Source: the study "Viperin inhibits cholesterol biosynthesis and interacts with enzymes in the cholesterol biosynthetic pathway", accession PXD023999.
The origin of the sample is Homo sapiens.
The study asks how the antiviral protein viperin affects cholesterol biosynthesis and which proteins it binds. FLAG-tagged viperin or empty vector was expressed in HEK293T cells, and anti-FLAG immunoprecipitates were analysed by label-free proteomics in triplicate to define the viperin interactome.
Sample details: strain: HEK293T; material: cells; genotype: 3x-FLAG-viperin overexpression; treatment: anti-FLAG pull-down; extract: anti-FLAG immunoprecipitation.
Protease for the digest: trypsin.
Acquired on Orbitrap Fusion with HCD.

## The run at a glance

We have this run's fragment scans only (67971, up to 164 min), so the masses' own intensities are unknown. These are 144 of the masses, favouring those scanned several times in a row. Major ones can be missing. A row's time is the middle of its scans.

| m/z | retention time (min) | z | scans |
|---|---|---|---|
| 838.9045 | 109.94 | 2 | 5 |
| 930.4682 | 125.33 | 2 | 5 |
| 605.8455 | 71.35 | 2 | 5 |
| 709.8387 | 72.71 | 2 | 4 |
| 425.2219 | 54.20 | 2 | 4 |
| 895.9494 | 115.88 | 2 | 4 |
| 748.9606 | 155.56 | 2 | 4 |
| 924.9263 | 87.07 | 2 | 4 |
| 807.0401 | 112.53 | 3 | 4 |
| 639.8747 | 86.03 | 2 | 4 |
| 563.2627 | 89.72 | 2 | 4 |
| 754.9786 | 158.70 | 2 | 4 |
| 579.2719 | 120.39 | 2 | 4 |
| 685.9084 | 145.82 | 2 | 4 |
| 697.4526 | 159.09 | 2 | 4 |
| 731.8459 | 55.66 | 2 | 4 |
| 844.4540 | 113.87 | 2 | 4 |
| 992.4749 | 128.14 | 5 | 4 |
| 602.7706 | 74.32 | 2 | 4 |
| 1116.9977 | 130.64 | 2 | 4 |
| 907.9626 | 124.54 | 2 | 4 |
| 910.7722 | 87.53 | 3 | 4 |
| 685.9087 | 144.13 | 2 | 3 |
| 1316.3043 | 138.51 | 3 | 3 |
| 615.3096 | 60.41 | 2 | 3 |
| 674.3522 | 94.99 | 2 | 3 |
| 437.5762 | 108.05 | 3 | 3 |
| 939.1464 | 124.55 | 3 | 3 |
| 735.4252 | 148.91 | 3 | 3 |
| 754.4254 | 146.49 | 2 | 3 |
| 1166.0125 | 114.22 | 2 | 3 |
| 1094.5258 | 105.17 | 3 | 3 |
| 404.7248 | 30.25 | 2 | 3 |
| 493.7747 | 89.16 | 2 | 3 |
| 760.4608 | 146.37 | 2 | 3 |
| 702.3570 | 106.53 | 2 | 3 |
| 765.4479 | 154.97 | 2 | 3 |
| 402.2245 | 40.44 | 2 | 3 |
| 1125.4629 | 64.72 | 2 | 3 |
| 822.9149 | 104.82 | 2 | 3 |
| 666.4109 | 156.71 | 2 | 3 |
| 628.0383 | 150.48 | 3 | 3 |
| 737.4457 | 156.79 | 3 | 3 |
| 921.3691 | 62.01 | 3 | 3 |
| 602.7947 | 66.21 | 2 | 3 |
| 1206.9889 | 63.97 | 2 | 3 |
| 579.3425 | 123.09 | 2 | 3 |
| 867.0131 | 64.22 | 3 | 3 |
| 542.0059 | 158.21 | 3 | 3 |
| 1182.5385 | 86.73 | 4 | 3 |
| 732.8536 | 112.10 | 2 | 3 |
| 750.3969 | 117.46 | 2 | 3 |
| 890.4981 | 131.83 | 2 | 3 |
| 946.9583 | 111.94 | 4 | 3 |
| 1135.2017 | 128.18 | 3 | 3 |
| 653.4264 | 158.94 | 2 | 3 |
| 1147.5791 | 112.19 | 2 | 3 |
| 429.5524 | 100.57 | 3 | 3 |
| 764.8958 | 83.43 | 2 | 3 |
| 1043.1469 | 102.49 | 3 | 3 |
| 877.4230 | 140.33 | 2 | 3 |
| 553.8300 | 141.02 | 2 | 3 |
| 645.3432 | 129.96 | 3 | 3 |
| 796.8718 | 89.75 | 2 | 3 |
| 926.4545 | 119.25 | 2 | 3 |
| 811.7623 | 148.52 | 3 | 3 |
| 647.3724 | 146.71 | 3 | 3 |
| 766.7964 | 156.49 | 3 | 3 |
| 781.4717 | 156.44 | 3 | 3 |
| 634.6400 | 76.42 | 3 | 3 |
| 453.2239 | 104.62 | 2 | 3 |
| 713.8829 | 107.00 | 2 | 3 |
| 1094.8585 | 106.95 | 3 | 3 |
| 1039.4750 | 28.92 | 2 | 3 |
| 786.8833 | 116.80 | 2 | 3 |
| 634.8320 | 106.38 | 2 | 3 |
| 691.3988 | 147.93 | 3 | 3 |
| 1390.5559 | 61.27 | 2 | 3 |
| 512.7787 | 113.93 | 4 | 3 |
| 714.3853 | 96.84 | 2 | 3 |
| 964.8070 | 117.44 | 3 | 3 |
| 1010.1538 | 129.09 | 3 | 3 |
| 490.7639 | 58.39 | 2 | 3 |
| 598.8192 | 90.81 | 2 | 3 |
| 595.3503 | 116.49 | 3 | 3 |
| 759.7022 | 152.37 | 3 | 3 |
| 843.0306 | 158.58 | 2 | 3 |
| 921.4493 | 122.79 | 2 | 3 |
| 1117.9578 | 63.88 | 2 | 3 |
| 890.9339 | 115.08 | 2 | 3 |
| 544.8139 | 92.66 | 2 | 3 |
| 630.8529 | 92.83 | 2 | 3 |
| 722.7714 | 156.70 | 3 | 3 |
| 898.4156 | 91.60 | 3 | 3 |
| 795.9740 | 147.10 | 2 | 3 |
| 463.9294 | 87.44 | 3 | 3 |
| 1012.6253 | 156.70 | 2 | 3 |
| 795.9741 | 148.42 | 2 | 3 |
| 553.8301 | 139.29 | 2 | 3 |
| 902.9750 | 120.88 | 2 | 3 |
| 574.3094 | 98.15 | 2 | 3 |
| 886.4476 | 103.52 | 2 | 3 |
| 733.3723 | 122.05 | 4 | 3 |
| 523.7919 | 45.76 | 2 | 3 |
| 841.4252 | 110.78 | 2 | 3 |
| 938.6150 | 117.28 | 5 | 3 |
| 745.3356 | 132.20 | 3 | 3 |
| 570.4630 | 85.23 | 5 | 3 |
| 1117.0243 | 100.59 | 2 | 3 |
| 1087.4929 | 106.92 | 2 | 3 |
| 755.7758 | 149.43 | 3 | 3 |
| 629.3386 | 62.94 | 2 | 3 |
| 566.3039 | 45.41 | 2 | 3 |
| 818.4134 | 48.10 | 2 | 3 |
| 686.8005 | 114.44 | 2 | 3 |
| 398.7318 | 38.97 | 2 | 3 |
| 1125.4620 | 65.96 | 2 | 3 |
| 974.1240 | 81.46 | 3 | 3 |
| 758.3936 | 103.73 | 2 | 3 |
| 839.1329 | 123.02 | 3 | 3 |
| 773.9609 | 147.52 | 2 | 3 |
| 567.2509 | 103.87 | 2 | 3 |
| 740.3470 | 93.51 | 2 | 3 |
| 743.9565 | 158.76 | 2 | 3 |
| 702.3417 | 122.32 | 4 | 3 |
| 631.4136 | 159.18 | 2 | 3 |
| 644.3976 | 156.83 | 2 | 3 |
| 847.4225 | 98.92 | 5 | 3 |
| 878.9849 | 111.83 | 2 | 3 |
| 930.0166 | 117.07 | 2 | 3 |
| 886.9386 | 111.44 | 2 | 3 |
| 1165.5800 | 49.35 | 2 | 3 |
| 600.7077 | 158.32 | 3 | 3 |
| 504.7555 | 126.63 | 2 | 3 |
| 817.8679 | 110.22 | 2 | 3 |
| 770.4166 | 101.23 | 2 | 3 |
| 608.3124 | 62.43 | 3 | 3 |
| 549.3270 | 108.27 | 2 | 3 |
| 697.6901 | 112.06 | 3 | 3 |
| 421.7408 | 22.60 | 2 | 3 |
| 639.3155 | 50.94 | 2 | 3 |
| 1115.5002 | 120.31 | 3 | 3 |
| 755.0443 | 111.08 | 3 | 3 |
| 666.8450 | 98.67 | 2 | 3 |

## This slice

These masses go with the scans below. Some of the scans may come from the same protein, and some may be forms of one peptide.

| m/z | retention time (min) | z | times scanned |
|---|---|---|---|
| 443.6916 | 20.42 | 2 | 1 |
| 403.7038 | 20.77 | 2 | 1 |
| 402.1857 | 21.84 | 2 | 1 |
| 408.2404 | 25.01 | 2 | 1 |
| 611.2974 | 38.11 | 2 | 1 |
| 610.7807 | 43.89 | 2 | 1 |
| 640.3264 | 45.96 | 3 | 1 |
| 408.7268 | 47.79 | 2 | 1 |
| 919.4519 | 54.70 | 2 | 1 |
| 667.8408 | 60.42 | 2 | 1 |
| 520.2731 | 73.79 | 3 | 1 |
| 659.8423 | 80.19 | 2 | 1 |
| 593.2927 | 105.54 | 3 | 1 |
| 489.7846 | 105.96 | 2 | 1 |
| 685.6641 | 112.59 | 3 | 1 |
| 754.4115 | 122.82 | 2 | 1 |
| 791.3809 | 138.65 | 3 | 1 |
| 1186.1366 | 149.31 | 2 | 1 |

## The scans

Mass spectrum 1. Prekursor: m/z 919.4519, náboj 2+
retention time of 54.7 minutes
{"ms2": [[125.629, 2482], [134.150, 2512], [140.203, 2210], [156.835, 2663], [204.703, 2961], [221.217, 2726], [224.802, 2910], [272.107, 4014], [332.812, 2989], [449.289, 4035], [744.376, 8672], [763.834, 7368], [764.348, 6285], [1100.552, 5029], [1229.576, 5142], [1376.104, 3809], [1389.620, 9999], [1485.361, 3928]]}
Call: LVVHC[Carbamidomethyl]EQLDAQNQQR
How sure: 0.90
From: Nucleolar pre-ribosomal-associated protein 1 (URB1, O60287)
Fragment ions: y11 = 1389.620, y6 = 744.376, y12++ = 763.834, y10 = 1229.576, y9 = 1100.552, b4 = 449.289

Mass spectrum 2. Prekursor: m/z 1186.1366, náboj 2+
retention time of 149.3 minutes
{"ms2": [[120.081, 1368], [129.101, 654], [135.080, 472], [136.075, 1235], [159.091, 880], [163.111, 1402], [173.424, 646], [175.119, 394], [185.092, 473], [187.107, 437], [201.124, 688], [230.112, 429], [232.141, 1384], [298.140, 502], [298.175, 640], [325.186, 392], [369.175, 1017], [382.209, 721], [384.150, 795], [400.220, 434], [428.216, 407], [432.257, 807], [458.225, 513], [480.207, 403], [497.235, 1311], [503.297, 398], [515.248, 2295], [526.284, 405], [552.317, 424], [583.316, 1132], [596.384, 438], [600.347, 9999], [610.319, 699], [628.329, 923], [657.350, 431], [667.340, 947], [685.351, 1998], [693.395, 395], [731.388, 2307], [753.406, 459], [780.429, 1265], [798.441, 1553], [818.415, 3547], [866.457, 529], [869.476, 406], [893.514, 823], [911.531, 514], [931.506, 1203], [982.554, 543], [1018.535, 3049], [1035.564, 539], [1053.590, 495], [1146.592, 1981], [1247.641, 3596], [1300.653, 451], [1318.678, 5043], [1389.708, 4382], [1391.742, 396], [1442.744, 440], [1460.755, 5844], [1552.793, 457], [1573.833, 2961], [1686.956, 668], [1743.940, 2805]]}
Call: DLSAAGIGLLAAATQSLSMPASLGR
How sure: 0.99
From: Matrin-3 (MATR3, P43243)
Fragment ions: y6 = 600.347, y15 = 1460.755, y13 = 1318.678, y14 = 1389.708, y12 = 1247.641, y8 = 818.415, y10 = 1018.535, y16 = 1573.833, y18 = 1743.940, y7 = 731.388, b6 = 515.248, b8 = 685.351, y11 = 1146.592, b9 = 798.441, y2 = 232.141, b6-H2O = 497.235, b9-H2O = 780.429, y9 = 931.506, y6-NH3 = 583.316, b4-H2O = 369.175, b8-H2O = 667.340, b7 = 628.329, b10-H2O = 893.514, y4 = 432.257, b7-H2O = 610.319, a2 = 201.124, b11 = 982.554, b10 = 911.531, b5 = 458.225, b3-H2O = 298.140, b12 = 1053.590, y13-H2O = 1300.653, y15-H2O = 1442.744, int. TQ = 230.112, y5 = 503.297, y1 = 175.119

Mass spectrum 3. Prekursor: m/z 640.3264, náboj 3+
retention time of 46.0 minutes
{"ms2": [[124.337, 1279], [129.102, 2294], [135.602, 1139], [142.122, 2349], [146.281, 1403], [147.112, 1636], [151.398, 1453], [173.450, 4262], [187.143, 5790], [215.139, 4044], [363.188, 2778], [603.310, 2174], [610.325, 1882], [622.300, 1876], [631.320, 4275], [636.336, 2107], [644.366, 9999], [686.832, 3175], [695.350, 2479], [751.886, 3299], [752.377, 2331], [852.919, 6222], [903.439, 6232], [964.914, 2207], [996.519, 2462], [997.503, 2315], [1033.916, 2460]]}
Call: LTSDIQGHASHQPAISEK
How sure: 0.99
From: Cell division cycle 7-related protein kinase (CDC7, O00311)
Fragment ions: y6 = 644.366, y17++ = 903.439, y16++ = 852.919, a2 = 187.143, y12++ = 631.320, b2 = 215.139, y14++ = 751.886, b13++ = 686.832, y3 = 363.188, y13++ = 695.350, y9 = 996.519, y1-H2O = 129.102, y1 = 147.112

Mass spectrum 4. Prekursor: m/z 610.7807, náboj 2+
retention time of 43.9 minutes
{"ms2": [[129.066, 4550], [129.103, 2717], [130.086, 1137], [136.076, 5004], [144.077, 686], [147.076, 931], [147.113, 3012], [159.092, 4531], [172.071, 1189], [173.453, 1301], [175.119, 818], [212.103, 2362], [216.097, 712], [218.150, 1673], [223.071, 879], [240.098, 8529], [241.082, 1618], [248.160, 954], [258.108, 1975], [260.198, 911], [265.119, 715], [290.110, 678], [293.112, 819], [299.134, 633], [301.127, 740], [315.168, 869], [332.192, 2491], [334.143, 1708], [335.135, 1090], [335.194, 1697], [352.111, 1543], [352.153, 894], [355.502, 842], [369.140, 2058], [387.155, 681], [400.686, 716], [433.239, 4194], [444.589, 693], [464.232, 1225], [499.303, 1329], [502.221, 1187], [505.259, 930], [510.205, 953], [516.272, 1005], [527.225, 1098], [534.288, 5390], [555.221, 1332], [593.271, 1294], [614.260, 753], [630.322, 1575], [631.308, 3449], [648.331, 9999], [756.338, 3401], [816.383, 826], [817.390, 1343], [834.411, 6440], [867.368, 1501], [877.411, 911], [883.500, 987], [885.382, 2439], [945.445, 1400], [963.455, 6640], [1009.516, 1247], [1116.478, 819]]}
Call: EQEWNTTNAK
How sure: 0.99
From: RAB7A-interacting MON1-CCZ1 complex subunit 1 (RIMOC1, A6NDU8)
Fragment ions: y6 = 648.331, b2-H2O = 240.098, y8 = 963.455, y7 = 834.411, y5 = 534.288, immonium W = 159.092, y4 = 433.239, y6-NH3 = 631.308, y1 = 147.113, y1-H2O = 129.103, y3 = 332.192, b3-H2O = 369.140, b2 = 258.108, y2 = 218.150, b2-NH3 = 241.082, y6-H2O = 630.322, y8-H2O = 945.445, y7-NH3 = 817.390, b4-H2O = 555.221, y1-NH3 = 130.086, y5-H2O = 516.272, y3-NH3 = 315.168, int. WN = 301.127, int. NT = 216.097, b3 = 387.155

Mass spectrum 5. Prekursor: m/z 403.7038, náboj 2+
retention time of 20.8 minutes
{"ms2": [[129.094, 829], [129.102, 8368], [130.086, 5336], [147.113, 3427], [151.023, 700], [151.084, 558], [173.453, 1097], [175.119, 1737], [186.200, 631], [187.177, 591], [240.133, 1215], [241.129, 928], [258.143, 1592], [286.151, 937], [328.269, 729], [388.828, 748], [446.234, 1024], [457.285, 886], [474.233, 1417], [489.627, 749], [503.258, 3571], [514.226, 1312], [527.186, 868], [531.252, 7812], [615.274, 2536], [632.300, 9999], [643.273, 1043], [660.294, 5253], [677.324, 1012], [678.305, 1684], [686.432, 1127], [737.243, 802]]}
Call: RETSGEK
How sure: 0.85
Could also be: something unlisted - 0.15
From: Structural maintenance of chromosomes protein 3 (SMC3, Q9UQE7) (or a close relative)
Fragment ions: a6 = 632.300, y1-H2O = 129.102, b5 = 531.252, y1-NH3 = 130.086, b6 = 660.294, a5 = 503.258, y1 = 147.113, y2-H2O = 258.143, b4 = 474.233, b5-NH3 = 514.226, b6-NH3 = 643.273, a4 = 446.234, b2 = 286.151

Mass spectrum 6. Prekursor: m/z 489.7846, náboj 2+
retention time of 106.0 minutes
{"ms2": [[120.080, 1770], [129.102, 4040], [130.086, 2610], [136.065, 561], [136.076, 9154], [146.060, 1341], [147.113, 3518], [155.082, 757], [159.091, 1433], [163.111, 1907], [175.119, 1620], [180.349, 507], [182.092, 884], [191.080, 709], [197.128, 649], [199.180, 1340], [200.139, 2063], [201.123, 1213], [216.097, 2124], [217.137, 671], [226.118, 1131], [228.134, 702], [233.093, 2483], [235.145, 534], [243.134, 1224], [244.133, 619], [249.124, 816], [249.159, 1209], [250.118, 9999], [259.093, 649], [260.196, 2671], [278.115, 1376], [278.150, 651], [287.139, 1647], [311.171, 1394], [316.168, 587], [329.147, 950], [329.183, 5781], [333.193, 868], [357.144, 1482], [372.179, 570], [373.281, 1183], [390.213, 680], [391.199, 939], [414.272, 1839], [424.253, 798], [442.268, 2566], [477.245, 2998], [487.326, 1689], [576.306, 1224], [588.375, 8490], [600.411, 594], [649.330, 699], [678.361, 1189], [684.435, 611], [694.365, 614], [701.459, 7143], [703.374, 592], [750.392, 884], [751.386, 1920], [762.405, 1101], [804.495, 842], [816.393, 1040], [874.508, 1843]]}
Call: NYLTNLLK
How sure: 0.99
From: Cullin-1 (CUL1, Q13616)
Fragment ions: a2 = 250.118, immonium Y = 136.076, y5 = 588.375, y6 = 701.459, int. LTN = 329.183, y1-H2O = 129.102, y1 = 147.113, y2 = 260.196, y1-NH3 = 130.086, int. LTNL = 442.268, int. TN = 216.097, int. NL-CO = 200.139, y4 = 487.326, int. LTN-H2O = 311.171, b2 = 278.115, y3 = 373.281, b3 = 391.199, y7-NH3++ = 424.253, int. NL = 228.134, y6-NH3 = 684.435

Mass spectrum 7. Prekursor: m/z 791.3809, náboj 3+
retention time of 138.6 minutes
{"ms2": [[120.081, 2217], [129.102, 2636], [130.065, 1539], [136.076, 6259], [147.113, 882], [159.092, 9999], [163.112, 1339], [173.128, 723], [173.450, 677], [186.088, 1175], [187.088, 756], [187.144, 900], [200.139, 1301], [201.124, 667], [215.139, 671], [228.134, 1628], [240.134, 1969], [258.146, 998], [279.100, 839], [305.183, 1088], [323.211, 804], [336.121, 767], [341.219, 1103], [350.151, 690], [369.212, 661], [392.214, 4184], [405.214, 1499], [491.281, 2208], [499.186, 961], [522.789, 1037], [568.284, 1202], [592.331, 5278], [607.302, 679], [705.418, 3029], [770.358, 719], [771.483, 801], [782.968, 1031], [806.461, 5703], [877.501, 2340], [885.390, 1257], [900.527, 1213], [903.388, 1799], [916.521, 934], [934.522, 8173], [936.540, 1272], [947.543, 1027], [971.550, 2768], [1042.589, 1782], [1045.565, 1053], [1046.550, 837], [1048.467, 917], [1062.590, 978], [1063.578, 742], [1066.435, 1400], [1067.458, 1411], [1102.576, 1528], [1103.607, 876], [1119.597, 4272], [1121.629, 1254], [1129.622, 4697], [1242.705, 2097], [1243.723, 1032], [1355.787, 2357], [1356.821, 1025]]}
Call: unassigned

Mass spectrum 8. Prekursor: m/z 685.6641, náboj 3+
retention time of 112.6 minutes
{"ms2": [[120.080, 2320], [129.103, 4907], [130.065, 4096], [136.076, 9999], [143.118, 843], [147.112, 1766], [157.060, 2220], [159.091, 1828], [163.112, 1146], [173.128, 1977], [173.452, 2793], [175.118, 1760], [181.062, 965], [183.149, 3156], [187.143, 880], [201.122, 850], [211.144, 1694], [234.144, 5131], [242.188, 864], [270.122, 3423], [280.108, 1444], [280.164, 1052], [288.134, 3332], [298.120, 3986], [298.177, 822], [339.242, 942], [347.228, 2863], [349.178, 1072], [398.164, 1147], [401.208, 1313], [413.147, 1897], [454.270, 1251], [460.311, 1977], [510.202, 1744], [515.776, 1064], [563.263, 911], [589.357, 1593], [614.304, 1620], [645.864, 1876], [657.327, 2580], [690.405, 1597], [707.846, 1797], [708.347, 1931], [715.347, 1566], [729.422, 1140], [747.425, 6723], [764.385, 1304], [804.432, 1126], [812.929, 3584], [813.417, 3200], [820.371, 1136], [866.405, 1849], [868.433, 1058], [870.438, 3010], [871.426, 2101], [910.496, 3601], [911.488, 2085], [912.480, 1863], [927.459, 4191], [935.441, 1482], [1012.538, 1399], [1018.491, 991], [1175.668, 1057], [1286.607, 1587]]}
Call: EWDPLKDC[Carbamidomethyl]TYGTEIISK
How sure: 0.99
From: Tuftelin-interacting protein 11 (TFIP11, Q9UBB9)
Fragment ions: immonium Y = 136.076, y7 = 747.425, y2 = 234.144, y1-H2O = 129.103, b2-H2O = 298.120, y8 = 910.496, y14++ = 812.929, a2 = 288.134, int. PL-CO = 183.149, y15++ = 870.438, y3 = 347.228, int. IS-CO = 173.128, y4 = 460.311, y12++ M+1 = 708.347, b3-H2O = 413.147, b7-H2O = 866.405, immonium W = 159.091, y12++ = 707.846, y1 = 147.112, b4-H2O = 510.202, int. PL = 211.144, y6 = 690.405, y5 = 589.357, y11 = 1286.607, int. PLKDC[Carbamidomethyl]T = 715.347, y13++ = 764.385, y7-H2O = 729.422, int. PLK = 339.242, int. LK = 242.188, int. IS = 201.122

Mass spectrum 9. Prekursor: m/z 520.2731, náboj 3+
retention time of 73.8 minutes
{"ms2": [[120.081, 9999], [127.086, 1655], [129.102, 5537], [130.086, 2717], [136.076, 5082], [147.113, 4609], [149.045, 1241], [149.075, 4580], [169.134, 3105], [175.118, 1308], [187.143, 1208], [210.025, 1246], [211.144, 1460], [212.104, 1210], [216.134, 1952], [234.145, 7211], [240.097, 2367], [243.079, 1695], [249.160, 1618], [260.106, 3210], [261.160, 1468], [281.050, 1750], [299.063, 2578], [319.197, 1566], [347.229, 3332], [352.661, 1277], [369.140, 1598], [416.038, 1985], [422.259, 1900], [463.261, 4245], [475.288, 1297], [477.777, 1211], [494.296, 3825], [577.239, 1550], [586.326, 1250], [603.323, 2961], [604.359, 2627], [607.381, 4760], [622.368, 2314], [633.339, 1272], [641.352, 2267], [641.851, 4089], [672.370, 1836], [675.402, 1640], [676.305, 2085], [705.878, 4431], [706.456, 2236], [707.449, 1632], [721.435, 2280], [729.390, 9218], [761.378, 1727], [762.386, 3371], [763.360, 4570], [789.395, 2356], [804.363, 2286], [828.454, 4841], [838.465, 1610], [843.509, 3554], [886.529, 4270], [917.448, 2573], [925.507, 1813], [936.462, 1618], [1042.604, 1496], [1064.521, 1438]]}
Call: MQQEAQHVLFLSK
How sure: 0.99
From: Coiled-coil domain-containing protein 137 (CCDC137, Q6PK04)
Fragment ions: immonium F = 120.081, y2 = 234.145, y1-H2O = 129.102, y5 = 607.381, y1 = 147.113, y12-NH3++ = 705.878, y4 = 494.296, y7 = 843.509, y3 = 347.229, b2 = 260.106, y1-NH3 = 130.086, y11-H2O++ = 641.352, y6 = 706.456, y2-H2O = 216.134, y7++ = 422.259, b2-NH3 = 243.079, y9 = 1042.604, y10++ = 586.326, y8-NH3++ = 477.777
Probably co-isolated: IPVGPETLGR/2 at m/z 519.80, with y1 = 175.118, b2 = 211.144, y6 = 672.370, y7 = 729.390, y8 = 828.454, y9 = 925.507

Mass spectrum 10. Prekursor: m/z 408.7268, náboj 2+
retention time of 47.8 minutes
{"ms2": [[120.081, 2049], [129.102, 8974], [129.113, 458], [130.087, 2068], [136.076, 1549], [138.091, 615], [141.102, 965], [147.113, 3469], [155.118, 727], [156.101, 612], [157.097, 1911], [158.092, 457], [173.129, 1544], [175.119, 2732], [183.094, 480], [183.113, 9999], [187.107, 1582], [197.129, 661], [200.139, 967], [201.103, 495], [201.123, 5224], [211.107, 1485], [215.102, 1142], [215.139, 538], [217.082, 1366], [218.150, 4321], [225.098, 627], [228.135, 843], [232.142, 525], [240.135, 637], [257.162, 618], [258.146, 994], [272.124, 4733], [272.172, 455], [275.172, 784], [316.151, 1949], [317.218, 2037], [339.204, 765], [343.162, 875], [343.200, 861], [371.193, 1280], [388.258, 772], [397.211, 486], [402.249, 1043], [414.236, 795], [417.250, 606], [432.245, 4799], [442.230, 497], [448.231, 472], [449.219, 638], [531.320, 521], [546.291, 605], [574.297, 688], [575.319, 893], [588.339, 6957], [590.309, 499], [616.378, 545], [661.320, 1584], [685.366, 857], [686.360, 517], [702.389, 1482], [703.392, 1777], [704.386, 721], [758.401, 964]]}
Call: EVGVDVAK
How sure: 0.99
From: Trifunctional enzyme subunit alpha, mitochondrial (HADHA, P40939)
Fragment ions: y1-H2O = 129.102, y6 = 588.339, a2 = 201.123, y4 = 432.245, int. GVD = 272.124, y2 = 218.150, y1 = 147.113, y1-NH3 = 130.087, y3 = 317.218, b2-H2O = 211.107, int. VGVD = 371.193, a3 = 258.146, y2-H2O = 200.139, y4-H2O = 414.236, y5 = 531.320

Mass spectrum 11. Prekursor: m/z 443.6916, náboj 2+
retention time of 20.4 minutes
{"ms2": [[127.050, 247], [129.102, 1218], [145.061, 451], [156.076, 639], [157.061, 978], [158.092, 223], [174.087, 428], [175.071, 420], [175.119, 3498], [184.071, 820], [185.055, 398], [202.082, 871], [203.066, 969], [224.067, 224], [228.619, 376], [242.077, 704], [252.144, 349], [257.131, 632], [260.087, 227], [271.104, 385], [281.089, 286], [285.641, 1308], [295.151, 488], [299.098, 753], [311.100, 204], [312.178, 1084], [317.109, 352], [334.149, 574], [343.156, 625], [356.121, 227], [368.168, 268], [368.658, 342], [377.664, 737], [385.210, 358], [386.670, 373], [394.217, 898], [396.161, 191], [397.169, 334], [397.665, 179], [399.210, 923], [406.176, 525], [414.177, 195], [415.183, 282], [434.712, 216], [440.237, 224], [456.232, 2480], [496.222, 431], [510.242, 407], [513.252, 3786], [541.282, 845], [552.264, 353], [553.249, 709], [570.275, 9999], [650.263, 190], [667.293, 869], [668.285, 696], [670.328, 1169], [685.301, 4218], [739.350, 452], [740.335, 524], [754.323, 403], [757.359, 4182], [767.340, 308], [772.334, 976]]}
Call: GGSDGGGSHR
How sure: 0.99
From: CD99 antigen (CD99, P14209)
Fragment ions: y6 = 570.275, y7 = 685.301, y5 = 513.252, y1 = 175.119, y4 = 456.232, y6++ = 285.641, y2 = 312.178, y8 = 772.334, int. SD = 203.066, y3 = 399.210, b3 = 202.082, y7-H2O = 667.293, b3-H2O = 184.071, b4-H2O = 299.098, y8-H2O++ = 377.664, y6-NH3 = 553.249, int. GSD-H2O = 242.077, y5++ = 257.131, y7++ = 343.156, y7-H2O++ = 334.149, y9-H2O++ = 406.176, y2-NH3 = 295.151, int. GS = 145.061, y5-NH3 = 496.222, a3 = 174.087, int. SD-CO = 175.071, y8-H2O = 754.323, int. SD-H2O = 185.055, y8++ = 386.670, y6-H2O = 552.264, b4 = 317.109, y9++ = 415.183, int. GS-H2O = 127.050, int. GSD = 260.087, b5-H2O = 356.121, y1-NH3 = 158.092

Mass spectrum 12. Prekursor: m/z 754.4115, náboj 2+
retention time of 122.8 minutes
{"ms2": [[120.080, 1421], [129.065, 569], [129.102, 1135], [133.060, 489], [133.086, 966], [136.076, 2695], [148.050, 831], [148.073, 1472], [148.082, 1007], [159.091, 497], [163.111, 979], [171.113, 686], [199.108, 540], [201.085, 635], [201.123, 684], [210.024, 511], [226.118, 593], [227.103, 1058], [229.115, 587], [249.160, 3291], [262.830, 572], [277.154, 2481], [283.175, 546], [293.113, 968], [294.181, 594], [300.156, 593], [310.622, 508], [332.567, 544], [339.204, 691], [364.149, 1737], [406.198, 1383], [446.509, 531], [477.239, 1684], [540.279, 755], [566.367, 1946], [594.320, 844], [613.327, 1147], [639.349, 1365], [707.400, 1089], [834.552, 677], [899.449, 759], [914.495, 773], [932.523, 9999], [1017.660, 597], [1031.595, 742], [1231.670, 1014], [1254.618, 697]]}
Call: LYEAVPQLSNVFK
How sure: 0.99
From: Cell division cycle 7-related protein kinase (CDC7, O00311)
Fragment ions: y8 = 932.523, a2 = 249.160, immonium Y = 136.076, b2 = 277.154, int. YEA = 364.149, b4 = 477.239, immonium F = 120.080, b3 = 406.198, int. PQLSNV = 639.349, y1-H2O = 129.102, y6 = 707.400, y11 = 1231.670, int. YE = 293.113, y5 = 594.320, b8 = 914.495, int. PQLSN = 540.279, y9 = 1031.595, int. PQL = 339.204, int. AV = 171.113, int. LS = 201.123, int. EA = 201.085, y2 = 294.181, int. PQ = 226.118, int. EAV = 300.156

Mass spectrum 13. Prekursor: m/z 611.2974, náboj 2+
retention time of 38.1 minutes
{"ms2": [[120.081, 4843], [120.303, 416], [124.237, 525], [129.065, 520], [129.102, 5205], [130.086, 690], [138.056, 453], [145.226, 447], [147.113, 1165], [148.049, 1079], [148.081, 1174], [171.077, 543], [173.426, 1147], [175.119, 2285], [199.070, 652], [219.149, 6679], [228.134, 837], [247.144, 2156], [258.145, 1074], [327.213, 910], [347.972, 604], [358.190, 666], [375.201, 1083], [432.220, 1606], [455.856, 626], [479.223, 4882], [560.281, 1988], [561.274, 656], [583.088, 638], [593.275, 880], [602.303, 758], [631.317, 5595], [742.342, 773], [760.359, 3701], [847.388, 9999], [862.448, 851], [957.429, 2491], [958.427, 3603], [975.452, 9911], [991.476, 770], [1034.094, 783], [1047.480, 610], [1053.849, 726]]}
Call: FVQSEAQQER
How sure: 0.99
From: Cell division cycle 7-related protein kinase (CDC7, O00311)
Fragment ions: y7 = 847.388, y8 = 975.452, a2 = 219.149, y5 = 631.317, y8-H2O++ = 479.223, immonium F = 120.081, y6 = 760.359, y8-NH3 = 958.427, y8-H2O = 957.429, y1 = 175.119, b2 = 247.144, y4 = 560.281, y3 = 432.220, b3 = 375.201, int. VQ = 228.134, y6-H2O = 742.342, precursor-H2O++ = 602.303, b9 = 1047.480

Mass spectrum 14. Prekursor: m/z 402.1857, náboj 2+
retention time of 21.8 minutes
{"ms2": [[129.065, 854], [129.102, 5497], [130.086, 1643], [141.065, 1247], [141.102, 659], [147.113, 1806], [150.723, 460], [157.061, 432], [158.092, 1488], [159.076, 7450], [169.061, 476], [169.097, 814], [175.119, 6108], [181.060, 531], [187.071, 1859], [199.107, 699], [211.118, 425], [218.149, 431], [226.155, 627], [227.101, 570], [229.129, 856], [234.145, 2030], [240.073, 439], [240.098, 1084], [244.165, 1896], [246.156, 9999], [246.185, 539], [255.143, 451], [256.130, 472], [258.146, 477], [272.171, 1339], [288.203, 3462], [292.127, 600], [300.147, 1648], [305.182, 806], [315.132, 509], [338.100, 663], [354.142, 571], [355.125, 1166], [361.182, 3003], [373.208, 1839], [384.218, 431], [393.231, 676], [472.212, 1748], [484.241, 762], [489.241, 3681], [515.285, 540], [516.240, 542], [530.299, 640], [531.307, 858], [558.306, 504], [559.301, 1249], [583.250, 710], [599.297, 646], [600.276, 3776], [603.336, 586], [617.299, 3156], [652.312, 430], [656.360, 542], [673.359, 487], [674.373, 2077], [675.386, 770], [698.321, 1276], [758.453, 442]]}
Call: DAQQDAR
How sure: 0.95
From: Structural maintenance of chromosomes protein 3 (SMC3, Q9UQE7)
Fragment ions: y2 = 246.156, a2 = 159.076, y1 = 175.119, y5-NH3 = 600.276, y4 = 489.241, y5 = 617.299, y3 = 361.182, b2 = 187.071, y4-NH3 = 472.212, y5-H2O++ = 300.147, y1-NH3 = 158.092, y2-NH3 = 229.129, b3 = 315.132, b2-H2O = 169.061

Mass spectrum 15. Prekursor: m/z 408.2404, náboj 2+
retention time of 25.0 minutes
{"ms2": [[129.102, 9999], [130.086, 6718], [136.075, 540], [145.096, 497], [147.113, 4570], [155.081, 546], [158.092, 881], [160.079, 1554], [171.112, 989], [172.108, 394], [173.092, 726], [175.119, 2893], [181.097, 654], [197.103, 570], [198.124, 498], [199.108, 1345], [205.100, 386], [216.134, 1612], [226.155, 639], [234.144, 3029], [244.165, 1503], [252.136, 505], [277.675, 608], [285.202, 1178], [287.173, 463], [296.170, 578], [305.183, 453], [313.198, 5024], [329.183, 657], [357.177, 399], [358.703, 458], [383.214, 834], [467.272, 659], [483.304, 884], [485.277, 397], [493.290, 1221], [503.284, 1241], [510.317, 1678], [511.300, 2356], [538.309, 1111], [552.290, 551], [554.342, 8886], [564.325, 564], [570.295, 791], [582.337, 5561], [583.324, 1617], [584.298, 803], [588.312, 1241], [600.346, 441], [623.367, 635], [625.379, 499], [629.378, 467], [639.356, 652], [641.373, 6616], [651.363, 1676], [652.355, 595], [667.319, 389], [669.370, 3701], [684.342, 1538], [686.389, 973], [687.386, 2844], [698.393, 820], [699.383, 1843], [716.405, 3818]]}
Call: VGRPTASK
How sure: 0.99
From: Nuclear ubiquitous casein and cyclin-dependent kinase substrate 1 (NUCKS1, Q9H1E3)
Fragment ions: a2 = 129.102, a6 = 554.342, y1-NH3 = 130.086, y6-H2O = 641.373, b6 = 582.337, b3 = 313.198, y1 = 147.113, y7 = 716.405, b7 = 669.370, y2 = 234.144, b5 = 511.300, y7-NH3 = 699.383, b7-H2O = 651.363, y2-H2O = 216.134, int. PT = 199.108, y5 = 503.284, b5-H2O = 493.290, a3 = 285.202, int. PT-CO = 171.112, a5 = 483.304, y7-H2O = 698.393, int. TA = 173.092, int. PT-H2O = 181.097, b3-NH3 = 296.170, b6-H2O = 564.325, int. TA-H2O = 155.081, int. TA-CO = 145.096, y3-H2O = 287.173, y7++ = 358.703, y3 = 305.183, int. PTAS = 357.177, y5-H2O = 485.277

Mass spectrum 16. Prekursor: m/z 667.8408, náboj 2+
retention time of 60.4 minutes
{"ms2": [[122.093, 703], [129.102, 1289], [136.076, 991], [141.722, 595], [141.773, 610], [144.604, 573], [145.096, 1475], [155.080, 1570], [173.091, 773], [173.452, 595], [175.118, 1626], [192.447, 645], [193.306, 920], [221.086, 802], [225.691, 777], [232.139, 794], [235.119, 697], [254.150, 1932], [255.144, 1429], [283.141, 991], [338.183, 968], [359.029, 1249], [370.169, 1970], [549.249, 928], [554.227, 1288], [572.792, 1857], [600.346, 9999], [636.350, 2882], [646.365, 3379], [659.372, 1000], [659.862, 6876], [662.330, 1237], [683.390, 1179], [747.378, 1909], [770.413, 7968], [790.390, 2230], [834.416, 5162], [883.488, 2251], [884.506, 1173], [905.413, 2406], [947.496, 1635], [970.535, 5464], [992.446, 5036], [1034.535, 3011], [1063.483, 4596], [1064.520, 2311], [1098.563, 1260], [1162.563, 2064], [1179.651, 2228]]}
Compared with scan 2, this peptide measures about 1036.59 Da lighter. Shared peaks include that scan's y1, y2 and y6.
Call: ATQSLSM[Oxidation]PASLGR
How sure: 0.99
From: Matrin-3 (MATR3, P43243)
Fragment ions: y6 = 600.346, y8-CH4SO = 770.413, y10-CH4SO = 970.535, y8 = 834.416, y10 = 1034.535, b4-H2O = 370.169, y7 = 747.378, y11-H2O++ = 572.792, y9 = 947.496, y1 = 175.118, b2-H2O = 155.080, a2 = 145.096, b3-H2O = 283.141, y2 = 232.139, b2 = 173.091

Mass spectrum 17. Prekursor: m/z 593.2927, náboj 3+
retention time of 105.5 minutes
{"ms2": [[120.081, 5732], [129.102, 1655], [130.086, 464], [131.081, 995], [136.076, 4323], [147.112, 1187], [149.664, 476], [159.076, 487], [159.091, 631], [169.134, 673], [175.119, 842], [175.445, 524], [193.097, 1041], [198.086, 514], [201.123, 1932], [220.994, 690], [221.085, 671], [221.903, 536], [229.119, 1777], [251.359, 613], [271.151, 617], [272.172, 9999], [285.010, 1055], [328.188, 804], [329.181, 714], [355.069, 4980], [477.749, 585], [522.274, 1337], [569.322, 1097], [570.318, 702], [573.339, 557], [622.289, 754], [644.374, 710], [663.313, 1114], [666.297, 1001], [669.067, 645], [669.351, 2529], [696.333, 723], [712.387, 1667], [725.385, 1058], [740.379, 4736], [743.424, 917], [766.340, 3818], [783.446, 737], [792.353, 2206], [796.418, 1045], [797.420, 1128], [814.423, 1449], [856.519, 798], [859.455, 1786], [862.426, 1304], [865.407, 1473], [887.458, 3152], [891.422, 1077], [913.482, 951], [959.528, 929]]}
Call: [Carbamidomethyl]-RGGPPFAFVEFEDPR
How sure: 0.60
Could also be: something unlisted - 0.40
From: Serine/arginine-rich splicing factor 1 (SRSF1, Q07955), if the peptide is right
Fragment ions: y2 = 272.172, immonium F = 120.081, b7 = 740.379, b8 = 887.458, b6 = 669.351, y6 = 792.353, a8 = 859.455, a7 = 712.387, b5 = 522.274, y5 = 663.313, y7 = 891.422, y1 = 175.119, b12++ = 696.333, b2 = 271.151

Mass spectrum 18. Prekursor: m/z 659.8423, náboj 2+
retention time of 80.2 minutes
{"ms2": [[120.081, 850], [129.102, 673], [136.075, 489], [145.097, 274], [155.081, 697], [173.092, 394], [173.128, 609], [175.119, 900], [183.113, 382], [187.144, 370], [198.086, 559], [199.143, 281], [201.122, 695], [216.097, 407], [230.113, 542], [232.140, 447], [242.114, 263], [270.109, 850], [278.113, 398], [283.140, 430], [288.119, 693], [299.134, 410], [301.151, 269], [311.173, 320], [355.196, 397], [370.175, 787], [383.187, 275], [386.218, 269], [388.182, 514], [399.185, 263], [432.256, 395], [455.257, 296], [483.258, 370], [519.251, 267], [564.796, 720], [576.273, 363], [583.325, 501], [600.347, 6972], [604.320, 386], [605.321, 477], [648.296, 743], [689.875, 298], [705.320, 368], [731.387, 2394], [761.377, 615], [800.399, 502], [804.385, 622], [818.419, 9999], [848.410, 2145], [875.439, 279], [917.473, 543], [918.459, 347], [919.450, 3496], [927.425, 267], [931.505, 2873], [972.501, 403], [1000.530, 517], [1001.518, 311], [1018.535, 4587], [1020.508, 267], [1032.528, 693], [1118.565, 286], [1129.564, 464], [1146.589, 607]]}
Relative to scan 16, the neutral mass is about 16.00 Da lighter. Shared peaks include scan 16's b2, y1, y2 and y6. Moved by the same mass: that scan's y7 to 731.387, y8 to 818.419, y9 to 931.505, y10 to 1018.535.
Call: ATQSLSMPASLGR
How sure: 0.99
From: Matrin-3 (MATR3, P43243)
Fragment ions: y8 = 818.419, y6 = 600.347, y10 = 1018.535, y9 = 931.505, y7 = 731.387, y1 = 175.119, b4-H2O = 370.175, y11-H2O++ = 564.796, b2-H2O = 155.081, int. SL = 201.122, int. SL-CO = 173.128, y11 = 1146.589, int. QS-H2O = 198.086, int. TQ = 230.113, y10-H2O = 1000.530, b4 = 388.182, y6-NH3 = 583.325, y11-NH3 = 1129.564, y2 = 232.140, b3-H2O = 283.140, int. QS = 216.097, y4 = 432.256, b2 = 173.092, int. SL-H2O = 183.113, b5-H2O = 483.258, y10-NH3 = 1001.518, a2 = 145.097, b3 = 301.151

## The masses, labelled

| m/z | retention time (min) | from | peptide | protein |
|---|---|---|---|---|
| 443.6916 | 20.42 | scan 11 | GGSDGGGSHR | CD99 |
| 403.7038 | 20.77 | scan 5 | RETSGEK | SMC3 (or a close relative) |
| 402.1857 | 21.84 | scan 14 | DAQQDAR | SMC3 |
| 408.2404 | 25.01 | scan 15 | VGRPTASK | NUCKS1 |
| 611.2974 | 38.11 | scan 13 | FVQSEAQQER | CDC7 |
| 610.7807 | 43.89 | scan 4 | EQEWNTTNAK | RIMOC1 |
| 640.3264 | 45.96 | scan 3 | LTSDIQGHASHQPAISEK | CDC7 |
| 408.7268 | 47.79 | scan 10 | EVGVDVAK | HADHA |
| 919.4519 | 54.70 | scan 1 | LVVHC[Carbamidomethyl]EQLDAQNQQR | URB1 |
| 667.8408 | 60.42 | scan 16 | ATQSLSM[Oxidation]PASLGR | MATR3 |
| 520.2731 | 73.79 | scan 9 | MQQEAQHVLFLSK | CCDC137 |
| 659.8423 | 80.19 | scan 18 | ATQSLSMPASLGR | MATR3 |
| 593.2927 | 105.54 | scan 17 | [Carbamidomethyl]-RGGPPFAFVEFEDPR (uncertain) | SRSF1, if the peptide is right |
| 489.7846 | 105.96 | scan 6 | NYLTNLLK | CUL1 |
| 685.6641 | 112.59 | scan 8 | EWDPLKDC[Carbamidomethyl]TYGTEIISK | TFIP11 |
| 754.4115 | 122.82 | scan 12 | LYEAVPQLSNVFK | CDC7 |
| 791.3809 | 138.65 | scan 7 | unknown | - |
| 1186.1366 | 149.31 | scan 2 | DLSAAGIGLLAAATQSLSMPASLGR | MATR3 |

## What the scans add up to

- Scans 2, 16 and 18: 2 peptides of Matrin-3 (MATR3, P43243). These scans cover residues 20-44 of its 847 residues.
- Scans 3, 12 and 13: 3 peptides of Cell division cycle 7-related protein kinase (CDC7, O00311). These scans cover residues 47-59, 213-222 and 475-492 of its 574 residues.
- Scans 5 and 14: 2 peptides of Structural maintenance of chromosomes protein 3 (SMC3, Q9UQE7). These scans cover residues 246-252 and 258-264 of its 1217 residues. 1 of the peptides could also come from a close relative.